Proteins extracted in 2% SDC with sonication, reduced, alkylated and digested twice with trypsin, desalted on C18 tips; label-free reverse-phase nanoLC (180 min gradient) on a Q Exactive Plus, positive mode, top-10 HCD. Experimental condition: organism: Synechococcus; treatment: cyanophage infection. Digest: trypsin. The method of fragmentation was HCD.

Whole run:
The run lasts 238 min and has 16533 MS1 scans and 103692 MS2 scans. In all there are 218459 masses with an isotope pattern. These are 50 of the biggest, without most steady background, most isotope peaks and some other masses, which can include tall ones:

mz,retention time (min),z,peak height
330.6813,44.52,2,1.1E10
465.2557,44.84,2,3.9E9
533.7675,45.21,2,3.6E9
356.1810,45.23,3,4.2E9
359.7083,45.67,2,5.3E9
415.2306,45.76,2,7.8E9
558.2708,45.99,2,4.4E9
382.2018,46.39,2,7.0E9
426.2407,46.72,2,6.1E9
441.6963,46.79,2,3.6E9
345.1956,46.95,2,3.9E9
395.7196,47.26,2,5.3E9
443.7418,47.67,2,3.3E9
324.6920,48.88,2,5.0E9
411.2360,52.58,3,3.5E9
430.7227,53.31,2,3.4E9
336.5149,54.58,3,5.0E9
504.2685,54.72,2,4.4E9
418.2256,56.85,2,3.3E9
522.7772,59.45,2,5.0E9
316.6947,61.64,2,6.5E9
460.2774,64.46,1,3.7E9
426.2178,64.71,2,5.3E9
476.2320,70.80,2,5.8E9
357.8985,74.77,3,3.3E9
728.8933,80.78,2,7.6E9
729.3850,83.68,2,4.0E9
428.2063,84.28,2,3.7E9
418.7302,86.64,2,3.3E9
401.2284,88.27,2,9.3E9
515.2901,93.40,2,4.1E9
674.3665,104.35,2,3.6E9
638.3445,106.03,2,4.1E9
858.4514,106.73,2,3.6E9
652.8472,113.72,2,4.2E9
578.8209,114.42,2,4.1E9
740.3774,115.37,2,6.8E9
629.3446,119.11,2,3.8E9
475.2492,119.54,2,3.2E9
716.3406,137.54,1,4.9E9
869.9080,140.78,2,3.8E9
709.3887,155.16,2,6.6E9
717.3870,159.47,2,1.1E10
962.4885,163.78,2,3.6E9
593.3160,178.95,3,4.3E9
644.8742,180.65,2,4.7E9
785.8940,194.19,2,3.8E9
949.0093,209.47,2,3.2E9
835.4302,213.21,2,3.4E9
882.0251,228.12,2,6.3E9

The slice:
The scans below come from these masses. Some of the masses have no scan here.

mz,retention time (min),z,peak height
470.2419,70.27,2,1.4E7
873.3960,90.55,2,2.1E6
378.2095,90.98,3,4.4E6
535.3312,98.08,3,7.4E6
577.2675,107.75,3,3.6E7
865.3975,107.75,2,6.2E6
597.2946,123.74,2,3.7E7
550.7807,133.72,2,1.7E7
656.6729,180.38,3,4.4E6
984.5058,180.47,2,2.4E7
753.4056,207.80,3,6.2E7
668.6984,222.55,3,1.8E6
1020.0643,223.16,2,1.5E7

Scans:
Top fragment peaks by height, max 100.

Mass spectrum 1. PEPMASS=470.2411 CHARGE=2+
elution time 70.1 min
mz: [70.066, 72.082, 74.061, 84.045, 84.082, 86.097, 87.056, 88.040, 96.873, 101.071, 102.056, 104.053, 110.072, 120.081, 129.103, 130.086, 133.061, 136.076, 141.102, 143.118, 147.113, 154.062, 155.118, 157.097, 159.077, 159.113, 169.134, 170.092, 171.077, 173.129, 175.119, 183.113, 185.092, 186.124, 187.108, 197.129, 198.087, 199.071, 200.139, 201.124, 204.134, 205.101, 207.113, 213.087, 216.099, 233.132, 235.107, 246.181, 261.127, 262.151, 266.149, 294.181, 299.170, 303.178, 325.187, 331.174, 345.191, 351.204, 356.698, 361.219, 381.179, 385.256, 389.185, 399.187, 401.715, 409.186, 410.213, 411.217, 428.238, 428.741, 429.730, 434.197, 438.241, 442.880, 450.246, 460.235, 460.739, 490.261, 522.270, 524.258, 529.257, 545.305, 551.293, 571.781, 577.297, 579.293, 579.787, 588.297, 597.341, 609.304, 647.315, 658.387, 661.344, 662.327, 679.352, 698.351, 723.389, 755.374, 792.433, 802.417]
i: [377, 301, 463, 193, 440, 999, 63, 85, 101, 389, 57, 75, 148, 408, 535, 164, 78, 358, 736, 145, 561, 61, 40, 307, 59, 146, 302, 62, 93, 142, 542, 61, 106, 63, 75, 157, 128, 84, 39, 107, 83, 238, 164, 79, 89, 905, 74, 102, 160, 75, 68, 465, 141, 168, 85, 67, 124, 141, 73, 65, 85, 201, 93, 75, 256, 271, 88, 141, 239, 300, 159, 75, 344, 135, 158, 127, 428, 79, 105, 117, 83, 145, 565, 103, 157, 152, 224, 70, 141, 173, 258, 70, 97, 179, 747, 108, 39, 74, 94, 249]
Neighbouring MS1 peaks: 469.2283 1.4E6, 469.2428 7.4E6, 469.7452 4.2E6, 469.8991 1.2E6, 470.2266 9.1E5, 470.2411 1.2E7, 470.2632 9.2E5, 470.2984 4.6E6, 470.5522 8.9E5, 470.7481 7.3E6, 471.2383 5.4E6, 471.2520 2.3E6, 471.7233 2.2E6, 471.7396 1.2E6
Ions assigned:
y1 175.119
y2 303.178
y3 450.246
y4 551.293
y5 679.352
y6 792.433
b2 261.127
b3 389.185
y5-H2O 661.344
y5-NH3 662.327
y5-H2O++ 331.174
b2-CH4SO 197.129
b3-CH4SO 325.187
a2 233.132
parent-CH4SO++ 438.241
imm. T 74.061
imm. Q-NH3 84.045
imm. L/I 86.097
imm. Q 101.071
imm. M 104.053
imm. F 120.081
Candidate peptides:
  M(ox)LQTFQR | firm, 99%

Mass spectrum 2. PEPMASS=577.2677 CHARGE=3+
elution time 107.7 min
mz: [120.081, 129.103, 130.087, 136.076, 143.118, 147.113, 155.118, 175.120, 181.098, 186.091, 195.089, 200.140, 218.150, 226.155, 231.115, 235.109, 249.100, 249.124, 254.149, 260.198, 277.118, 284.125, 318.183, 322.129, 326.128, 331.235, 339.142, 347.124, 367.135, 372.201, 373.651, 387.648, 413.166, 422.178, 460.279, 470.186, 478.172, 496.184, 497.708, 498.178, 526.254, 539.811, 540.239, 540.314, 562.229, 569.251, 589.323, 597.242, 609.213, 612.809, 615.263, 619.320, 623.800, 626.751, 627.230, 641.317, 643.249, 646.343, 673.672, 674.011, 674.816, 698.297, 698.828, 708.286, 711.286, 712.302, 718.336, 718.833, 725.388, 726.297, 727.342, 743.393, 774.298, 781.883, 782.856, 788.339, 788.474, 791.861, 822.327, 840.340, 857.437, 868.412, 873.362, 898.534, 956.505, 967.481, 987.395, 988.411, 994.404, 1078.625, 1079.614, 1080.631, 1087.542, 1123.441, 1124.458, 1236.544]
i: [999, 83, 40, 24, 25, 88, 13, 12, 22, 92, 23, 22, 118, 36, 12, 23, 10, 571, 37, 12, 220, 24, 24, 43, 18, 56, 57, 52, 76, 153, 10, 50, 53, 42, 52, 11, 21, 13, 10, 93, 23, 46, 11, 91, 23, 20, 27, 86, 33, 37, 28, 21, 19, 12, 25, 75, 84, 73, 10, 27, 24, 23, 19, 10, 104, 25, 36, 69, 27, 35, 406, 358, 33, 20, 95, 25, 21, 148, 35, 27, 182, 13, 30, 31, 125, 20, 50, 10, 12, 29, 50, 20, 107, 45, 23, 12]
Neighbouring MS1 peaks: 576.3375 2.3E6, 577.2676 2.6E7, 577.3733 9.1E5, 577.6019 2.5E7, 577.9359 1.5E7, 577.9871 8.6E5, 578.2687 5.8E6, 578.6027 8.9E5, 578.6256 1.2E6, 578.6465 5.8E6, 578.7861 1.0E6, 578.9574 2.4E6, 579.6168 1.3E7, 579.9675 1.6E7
Ions assigned:
y1 147.113
y2 218.150
y3 331.235
y4 460.279
y5 589.323
y6 646.343
y7 743.393
y7++ 372.201
y8 857.437
y9 956.505
y10 1087.542
y11++ 612.809
y12++ 641.317
y13++ 698.828
y14++ 727.342
y15++ 791.861
b2 277.118
b6 643.249
b6++ 322.129
b7++ 387.648
b8 873.362
b9 987.395
y1-H2O 129.103
y1-NH3 130.087
y2-H2O 200.140
y7-H2O 725.388
y14-H2O++ 718.336
y14-NH3++ 718.833
y15-H2O++ 782.856
b11-NH3 1124.458
b12-H2O++ 626.751
a2 249.124
int GH 195.089
int MV 231.115
int PGE 284.125
int GHM 326.128
int GDGH 367.135
int PGEE 413.166
int PGEEI 526.254
imm. F 120.081
Candidate peptides:
  FEGDGHMVNPGEEIAK | firm, 99%

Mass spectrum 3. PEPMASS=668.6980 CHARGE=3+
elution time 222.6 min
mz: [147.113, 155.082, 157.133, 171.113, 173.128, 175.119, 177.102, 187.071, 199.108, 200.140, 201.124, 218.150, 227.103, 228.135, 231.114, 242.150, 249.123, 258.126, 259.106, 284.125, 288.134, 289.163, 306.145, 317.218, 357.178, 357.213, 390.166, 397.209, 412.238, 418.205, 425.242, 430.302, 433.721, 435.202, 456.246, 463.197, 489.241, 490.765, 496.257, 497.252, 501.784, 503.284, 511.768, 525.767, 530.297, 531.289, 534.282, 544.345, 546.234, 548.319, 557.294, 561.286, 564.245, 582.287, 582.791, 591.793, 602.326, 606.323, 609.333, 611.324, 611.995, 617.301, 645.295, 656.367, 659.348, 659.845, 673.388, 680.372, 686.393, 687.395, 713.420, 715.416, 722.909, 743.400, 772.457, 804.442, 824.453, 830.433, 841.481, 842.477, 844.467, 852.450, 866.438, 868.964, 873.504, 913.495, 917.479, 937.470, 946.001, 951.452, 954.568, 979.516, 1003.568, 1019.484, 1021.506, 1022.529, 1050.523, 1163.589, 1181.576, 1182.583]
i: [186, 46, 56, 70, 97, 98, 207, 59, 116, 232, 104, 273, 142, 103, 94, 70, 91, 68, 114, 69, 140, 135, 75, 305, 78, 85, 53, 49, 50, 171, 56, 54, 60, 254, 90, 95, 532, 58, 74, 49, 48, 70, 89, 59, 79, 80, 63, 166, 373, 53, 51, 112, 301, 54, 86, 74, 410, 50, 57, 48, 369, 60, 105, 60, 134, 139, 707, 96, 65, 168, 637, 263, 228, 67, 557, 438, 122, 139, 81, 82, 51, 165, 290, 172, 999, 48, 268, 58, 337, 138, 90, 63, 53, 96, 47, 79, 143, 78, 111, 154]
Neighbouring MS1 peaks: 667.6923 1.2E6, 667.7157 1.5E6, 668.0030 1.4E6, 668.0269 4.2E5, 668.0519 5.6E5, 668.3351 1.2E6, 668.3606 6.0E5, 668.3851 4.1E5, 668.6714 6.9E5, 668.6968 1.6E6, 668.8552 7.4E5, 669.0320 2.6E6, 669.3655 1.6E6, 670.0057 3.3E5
Ions assigned: nothing assigned
Candidate peptides: none found

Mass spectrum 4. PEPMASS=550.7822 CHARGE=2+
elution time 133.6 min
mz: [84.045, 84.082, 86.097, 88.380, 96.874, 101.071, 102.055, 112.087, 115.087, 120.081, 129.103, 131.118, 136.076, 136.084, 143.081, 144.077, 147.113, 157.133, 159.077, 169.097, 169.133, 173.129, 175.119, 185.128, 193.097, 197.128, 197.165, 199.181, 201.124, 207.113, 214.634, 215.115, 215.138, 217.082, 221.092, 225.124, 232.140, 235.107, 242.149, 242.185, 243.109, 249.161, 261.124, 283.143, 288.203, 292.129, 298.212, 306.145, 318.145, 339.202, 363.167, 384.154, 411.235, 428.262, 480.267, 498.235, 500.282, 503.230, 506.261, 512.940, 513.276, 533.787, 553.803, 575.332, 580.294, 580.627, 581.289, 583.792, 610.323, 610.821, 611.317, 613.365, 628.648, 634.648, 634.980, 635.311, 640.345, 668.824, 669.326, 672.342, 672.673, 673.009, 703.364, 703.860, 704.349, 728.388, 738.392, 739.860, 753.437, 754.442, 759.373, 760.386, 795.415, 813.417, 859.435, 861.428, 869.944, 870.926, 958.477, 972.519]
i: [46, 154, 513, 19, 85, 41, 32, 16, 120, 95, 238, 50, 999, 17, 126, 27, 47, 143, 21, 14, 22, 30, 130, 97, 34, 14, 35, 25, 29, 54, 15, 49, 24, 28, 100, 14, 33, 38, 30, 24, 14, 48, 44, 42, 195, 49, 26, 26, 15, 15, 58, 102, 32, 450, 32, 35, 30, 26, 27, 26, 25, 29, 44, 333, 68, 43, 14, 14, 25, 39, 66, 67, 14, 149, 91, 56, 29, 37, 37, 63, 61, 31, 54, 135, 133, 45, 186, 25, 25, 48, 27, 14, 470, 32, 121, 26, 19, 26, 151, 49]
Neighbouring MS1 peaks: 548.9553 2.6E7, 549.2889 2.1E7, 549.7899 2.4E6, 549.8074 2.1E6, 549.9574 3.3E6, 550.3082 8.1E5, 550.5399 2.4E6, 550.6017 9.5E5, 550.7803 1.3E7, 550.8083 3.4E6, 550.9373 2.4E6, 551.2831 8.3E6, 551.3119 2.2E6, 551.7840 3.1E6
Ions assigned:
y1 175.119
y2 232.140
y4 428.262
y5 575.332
y6 738.392
y7 795.415
y8 958.477
b2 143.081
b3 306.145
b4 363.167
y2-NH3 215.115
y4-NH3 411.235
a2 115.087
int PV-CO 169.133
int YG-CO 193.097
int PV 197.128
int AY-CO 207.113
int YG 221.092
int AY 235.107
int AYG 292.129
int YGY 384.154
imm. R-NH3 112.087
imm. F 120.081
imm. Y 136.076
Candidate peptides:
  AAYGYFPVGR | firm, 99%
Probably co-isolated: KIMDLPDLR [z=2] - b2 242.185, y2 288.203, y4 500.282, y5 613.365, b7 813.417, y7 859.435, y8 972.519

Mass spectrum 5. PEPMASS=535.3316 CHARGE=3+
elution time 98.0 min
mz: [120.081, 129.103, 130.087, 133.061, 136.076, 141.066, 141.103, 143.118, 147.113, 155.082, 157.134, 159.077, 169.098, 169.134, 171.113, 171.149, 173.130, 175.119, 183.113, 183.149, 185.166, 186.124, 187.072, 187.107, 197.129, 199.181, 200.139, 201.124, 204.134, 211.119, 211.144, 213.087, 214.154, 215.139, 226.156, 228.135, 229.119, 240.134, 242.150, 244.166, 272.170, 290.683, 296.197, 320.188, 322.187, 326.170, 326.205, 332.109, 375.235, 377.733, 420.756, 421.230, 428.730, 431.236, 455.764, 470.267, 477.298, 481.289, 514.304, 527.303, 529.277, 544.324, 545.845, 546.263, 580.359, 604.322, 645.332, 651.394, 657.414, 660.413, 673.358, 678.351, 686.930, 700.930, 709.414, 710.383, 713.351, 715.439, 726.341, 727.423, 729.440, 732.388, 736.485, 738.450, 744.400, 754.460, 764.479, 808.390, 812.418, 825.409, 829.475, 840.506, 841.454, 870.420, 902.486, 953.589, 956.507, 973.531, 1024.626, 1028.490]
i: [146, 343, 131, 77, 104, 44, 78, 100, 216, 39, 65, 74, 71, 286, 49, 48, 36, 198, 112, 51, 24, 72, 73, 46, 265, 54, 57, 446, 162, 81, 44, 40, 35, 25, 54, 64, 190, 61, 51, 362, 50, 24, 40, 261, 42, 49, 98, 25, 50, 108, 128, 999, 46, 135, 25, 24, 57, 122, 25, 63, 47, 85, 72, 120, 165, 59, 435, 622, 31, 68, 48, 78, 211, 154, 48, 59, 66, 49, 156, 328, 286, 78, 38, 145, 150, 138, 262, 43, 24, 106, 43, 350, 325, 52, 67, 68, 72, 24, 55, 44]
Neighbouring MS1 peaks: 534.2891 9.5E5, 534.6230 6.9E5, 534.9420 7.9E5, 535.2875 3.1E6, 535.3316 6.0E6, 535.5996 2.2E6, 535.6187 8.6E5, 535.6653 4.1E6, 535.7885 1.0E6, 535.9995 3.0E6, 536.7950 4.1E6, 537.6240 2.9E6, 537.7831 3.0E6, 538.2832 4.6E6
Ions assigned:
y1 147.113
y2 204.134
y5 514.304
y7 727.423
y8 840.506
y8++ 420.756
y9 953.589
y9++ 477.298
y10 1024.626
y13++ 660.413
b4 481.289
b5 580.359
b5++ 290.683
b6 651.394
b6++ 326.205
b7 764.479
b10++ 545.845
b13++ 700.930
b14++ 729.440
y1-H2O 129.103
y1-NH3 130.087
y2-H2O 186.124
y2-NH3 187.107
a7 736.485
int PVV 296.197
Candidate peptides:
  (cam)-ARPVVAIIGRPNVGK | tentative, 45%

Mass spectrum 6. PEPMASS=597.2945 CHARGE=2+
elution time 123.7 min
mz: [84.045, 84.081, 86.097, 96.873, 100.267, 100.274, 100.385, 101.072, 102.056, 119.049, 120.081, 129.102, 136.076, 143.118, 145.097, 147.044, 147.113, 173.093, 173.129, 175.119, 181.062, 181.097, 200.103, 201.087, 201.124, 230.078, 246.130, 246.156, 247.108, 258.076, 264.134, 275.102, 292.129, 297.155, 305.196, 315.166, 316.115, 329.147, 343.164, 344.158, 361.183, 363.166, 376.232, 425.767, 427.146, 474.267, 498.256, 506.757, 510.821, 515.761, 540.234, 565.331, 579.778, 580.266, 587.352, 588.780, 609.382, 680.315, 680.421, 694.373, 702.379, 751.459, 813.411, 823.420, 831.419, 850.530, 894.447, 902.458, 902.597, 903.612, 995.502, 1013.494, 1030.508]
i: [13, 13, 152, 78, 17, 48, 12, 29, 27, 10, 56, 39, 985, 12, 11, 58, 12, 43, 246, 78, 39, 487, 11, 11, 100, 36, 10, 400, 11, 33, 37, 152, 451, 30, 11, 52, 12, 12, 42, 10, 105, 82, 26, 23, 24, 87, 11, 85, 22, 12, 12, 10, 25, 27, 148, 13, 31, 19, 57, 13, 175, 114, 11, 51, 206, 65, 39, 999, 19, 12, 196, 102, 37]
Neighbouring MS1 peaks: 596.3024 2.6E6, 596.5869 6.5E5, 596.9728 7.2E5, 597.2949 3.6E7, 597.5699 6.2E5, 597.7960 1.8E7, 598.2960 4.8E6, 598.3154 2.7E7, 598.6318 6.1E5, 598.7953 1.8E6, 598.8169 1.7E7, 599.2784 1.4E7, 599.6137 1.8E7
Ions assigned:
y1 175.119
y2 246.156
y3 361.183
y4 474.267
y5 587.352
y6 702.379
y7 831.419
y8 902.458
y9 1030.508
y9++ 515.761
b2 292.129
b3 363.166
y3-NH3 344.158
y7-H2O 813.411
y9-NH3 1013.494
y9-H2O++ 506.757
b2-NH3 275.102
a2 264.134
parent-NH3++ 588.780
int AE-CO 173.093
int QA 200.103
int AE 201.087
int AED 316.115
int QAE 329.147
imm. E-H2O 84.045
imm. L/I 86.097
imm. Q 101.072
imm. E 102.056
imm. Y 136.076
Candidate peptides:
  YQAEDLIDAR | firm, 99%

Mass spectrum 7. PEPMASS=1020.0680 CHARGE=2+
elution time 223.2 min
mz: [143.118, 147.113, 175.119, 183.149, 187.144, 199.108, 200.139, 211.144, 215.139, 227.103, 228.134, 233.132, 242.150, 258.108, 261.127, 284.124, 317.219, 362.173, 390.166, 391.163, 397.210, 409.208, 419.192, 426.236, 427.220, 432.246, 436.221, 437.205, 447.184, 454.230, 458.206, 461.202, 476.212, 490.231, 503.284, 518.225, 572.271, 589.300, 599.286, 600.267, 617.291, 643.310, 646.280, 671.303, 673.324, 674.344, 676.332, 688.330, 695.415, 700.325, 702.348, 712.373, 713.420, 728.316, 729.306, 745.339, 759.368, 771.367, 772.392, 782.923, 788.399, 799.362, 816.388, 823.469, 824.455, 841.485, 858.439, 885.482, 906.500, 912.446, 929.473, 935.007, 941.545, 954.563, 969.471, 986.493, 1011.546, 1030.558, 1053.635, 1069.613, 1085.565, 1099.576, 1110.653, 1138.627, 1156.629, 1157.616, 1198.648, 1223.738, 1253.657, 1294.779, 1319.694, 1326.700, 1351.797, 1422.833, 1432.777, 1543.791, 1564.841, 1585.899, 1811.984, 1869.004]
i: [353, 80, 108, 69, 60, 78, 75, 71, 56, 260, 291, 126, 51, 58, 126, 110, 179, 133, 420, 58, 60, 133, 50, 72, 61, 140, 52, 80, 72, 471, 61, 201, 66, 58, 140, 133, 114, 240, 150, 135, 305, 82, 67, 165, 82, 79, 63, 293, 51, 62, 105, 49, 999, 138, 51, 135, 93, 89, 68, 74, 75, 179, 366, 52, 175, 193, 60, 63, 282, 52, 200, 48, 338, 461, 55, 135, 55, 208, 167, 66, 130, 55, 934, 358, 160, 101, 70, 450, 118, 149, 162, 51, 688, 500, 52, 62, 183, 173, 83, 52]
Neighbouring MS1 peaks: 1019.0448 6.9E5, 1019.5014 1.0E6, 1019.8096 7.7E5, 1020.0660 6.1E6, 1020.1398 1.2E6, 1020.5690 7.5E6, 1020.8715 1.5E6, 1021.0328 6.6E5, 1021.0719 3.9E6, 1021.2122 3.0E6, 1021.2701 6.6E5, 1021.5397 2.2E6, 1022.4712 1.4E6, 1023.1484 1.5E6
Ions assigned: nothing assigned
Candidate peptides: unknown

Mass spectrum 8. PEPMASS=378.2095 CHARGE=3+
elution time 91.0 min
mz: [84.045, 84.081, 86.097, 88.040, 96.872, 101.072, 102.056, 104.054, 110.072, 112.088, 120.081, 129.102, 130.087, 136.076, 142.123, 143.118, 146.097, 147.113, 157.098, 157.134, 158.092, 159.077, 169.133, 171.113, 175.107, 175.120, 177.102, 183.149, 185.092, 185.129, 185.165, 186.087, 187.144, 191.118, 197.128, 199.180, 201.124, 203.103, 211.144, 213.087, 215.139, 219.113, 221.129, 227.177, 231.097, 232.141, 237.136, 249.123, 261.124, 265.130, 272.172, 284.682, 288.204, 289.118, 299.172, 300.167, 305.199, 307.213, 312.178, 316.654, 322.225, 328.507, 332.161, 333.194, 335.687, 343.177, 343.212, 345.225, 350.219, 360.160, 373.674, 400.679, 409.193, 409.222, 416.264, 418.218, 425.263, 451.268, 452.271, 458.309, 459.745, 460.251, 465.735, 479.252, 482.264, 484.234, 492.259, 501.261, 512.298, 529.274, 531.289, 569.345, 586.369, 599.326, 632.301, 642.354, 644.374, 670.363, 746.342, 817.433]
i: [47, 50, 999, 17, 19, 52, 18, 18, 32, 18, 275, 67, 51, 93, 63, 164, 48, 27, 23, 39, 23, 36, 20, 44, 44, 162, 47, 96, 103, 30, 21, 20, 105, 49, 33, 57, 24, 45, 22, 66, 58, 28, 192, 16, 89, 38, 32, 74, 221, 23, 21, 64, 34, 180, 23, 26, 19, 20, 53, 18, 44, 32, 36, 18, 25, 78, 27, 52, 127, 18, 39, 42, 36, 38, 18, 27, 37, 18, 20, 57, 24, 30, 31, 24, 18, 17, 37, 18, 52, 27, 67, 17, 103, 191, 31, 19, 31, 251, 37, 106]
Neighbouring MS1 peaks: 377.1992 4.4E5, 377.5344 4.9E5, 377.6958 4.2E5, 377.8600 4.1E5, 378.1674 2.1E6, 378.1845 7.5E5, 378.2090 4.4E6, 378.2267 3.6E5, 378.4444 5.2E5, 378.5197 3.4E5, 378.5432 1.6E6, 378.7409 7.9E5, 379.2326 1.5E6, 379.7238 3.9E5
Ions assigned:
y1 175.120
y2 312.178
y3 425.263
y4 512.298
y5 599.326
y5++ 300.167
y6 670.363
y6++ 335.687
y7 817.433
y7++ 409.222
y8++ 459.745
b2 215.139
y1-NH3 158.092
y9-H2O++ 501.261
b2-H2O 197.128
a2 187.144
imm. L/I 86.097
imm. H 110.072
imm. R-NH3 112.088
imm. F 120.081
Candidate peptides:
  ITTFASSIHR | firm, 99%

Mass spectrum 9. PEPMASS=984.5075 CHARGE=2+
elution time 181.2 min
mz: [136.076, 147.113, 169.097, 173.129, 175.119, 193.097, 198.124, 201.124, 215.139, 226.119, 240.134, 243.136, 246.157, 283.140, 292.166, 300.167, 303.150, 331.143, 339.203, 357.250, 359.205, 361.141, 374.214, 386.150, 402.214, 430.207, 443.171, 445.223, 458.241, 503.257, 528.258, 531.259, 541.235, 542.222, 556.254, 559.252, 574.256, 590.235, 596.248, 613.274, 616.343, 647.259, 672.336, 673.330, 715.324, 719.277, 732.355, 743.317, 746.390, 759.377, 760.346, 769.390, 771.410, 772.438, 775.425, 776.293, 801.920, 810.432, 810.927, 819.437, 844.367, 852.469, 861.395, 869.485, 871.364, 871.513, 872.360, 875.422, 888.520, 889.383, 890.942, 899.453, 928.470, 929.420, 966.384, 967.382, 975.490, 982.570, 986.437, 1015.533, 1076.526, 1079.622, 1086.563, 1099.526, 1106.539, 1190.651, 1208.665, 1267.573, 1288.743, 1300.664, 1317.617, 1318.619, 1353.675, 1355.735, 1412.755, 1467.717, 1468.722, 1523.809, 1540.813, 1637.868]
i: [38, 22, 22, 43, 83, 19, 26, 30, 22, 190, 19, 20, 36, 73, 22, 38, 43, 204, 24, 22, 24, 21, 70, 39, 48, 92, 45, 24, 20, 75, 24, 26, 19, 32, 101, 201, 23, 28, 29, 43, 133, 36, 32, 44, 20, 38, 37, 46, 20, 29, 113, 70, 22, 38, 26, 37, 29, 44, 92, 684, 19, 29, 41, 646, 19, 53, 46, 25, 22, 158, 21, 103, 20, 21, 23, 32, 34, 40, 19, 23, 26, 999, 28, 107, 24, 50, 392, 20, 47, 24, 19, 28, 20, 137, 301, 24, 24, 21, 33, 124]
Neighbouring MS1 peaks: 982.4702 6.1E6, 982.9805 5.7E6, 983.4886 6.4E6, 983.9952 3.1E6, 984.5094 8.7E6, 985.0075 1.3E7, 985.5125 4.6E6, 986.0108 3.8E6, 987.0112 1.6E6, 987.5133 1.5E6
Ions assigned:
y1 175.119
y2 246.157
y3 374.214
y4 503.257
y5 616.343
y7 772.438
y8 869.485
y9 982.570
y10 1079.622
y11 1208.665
y12 1355.735
y13 1412.755
y14 1540.813
y15 1637.868
y15++ 819.437
y16++ 899.453
b3 331.143
b5 556.254
b6 613.274
b7 760.346
b8 889.383
b9 986.437
b10 1099.526
y11-H2O 1190.651
y15-H2O++ 810.432
y15-NH3++ 810.927
y16-NH3++ 890.942
b6-NH3 596.248
b7-NH3 743.317
b8-NH3 872.360
a3 303.150
a5 528.258
a7 732.355
a8 861.395
int PQ-CO 198.124
int LE-CO 215.139
int PQ 226.119
int LE 243.136
int PQG 283.140
int C(cam)PQ 386.150
int PQGF 430.207
int GC(cam)PQ 443.171
int PQGFE 559.252
Candidate peptides:
  IGC(cam)PQGFEPLPGVLEQAR | firm, 99%

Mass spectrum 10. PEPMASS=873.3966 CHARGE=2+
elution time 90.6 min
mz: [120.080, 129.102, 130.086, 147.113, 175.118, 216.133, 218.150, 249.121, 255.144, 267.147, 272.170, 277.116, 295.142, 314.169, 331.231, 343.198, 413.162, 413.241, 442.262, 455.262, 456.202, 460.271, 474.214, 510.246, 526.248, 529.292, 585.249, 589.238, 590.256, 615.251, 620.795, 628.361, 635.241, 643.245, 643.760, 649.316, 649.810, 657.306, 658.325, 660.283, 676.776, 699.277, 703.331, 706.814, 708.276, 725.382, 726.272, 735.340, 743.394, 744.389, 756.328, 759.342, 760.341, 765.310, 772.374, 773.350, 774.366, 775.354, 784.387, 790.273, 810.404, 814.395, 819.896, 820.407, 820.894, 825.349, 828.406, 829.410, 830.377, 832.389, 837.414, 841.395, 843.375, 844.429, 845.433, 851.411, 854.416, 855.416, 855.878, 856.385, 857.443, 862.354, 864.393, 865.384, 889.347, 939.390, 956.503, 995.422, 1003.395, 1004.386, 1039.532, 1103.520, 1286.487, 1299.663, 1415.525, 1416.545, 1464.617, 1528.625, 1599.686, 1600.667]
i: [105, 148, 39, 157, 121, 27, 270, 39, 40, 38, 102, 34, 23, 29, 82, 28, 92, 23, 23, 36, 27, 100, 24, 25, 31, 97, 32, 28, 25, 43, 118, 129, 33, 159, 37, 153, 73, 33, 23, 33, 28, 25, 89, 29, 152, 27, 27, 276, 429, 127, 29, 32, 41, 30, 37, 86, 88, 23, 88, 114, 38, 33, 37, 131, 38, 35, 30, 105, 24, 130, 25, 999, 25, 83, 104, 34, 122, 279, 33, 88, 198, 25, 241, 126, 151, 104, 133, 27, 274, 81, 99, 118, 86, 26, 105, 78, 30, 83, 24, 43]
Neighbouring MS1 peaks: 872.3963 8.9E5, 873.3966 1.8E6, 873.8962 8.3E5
Compared with scan 2, this peptide measures about 16.00 Da heavier. Shared peaks include that scan's b6, y1, y2, y3, y4, y7, y8 and y9. Shifted by that mass, divided by the ion's charge: that scan's b8 to 889.347, b9 to 1003.395, y10 to 1103.520, y11++ to 620.795, y12++ to 649.316.
Ions assigned:
y1 147.113
y2 218.150
y3 331.231
y4 460.271
y7 743.394
y8 857.443
y9 956.503
y10 1103.520
y11++ 620.795
y12++ 649.316
y13++ 706.814
y14++ 735.340
b2 277.116
b6 643.245
b7 790.273
b8 889.347
b9 1003.395
b12 1286.487
b12++ 643.760
b13++ 708.276
b14 1528.625
b15 1599.686
y1-H2O 129.102
y1-NH3 130.086
y4-H2O 442.262
y7-H2O 725.382
y10-CH4SO 1039.532
y14-CH4SO++ 703.331
b8-CH4SO 825.349
b9-CH4SO 939.390
b12-NH3++ 635.241
b13-H2O++ 699.277
a2 249.121
a6 615.251
parent-CH4SO++ 841.395
parent-H2O++ 864.393
int EIA 314.169
int PGEE 413.162
int PGEEI 526.248
imm. F 120.080
Candidate peptides:
  FEGDGHM(ox)VNPGEEIAK | firm, 99%

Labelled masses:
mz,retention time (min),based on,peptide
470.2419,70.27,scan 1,M(ox)LQTFQR
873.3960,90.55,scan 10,FEGDGHM(ox)VNPGEEIAK
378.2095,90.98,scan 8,ITTFASSIHR
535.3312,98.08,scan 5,(cam)-ARPVVAIIGRPNVGK (only a guess)
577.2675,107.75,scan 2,FEGDGHMVNPGEEIAK
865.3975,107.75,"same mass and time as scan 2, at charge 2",FEGDGHMVNPGEEIAK
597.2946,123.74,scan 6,YQAEDLIDAR
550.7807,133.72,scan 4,AAYGYFPVGR
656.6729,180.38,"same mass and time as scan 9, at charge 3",IGC(cam)PQGFEPLPGVLEQAR
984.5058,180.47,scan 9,IGC(cam)PQGFEPLPGVLEQAR
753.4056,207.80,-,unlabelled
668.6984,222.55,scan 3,unlabelled
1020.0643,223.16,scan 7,unlabelled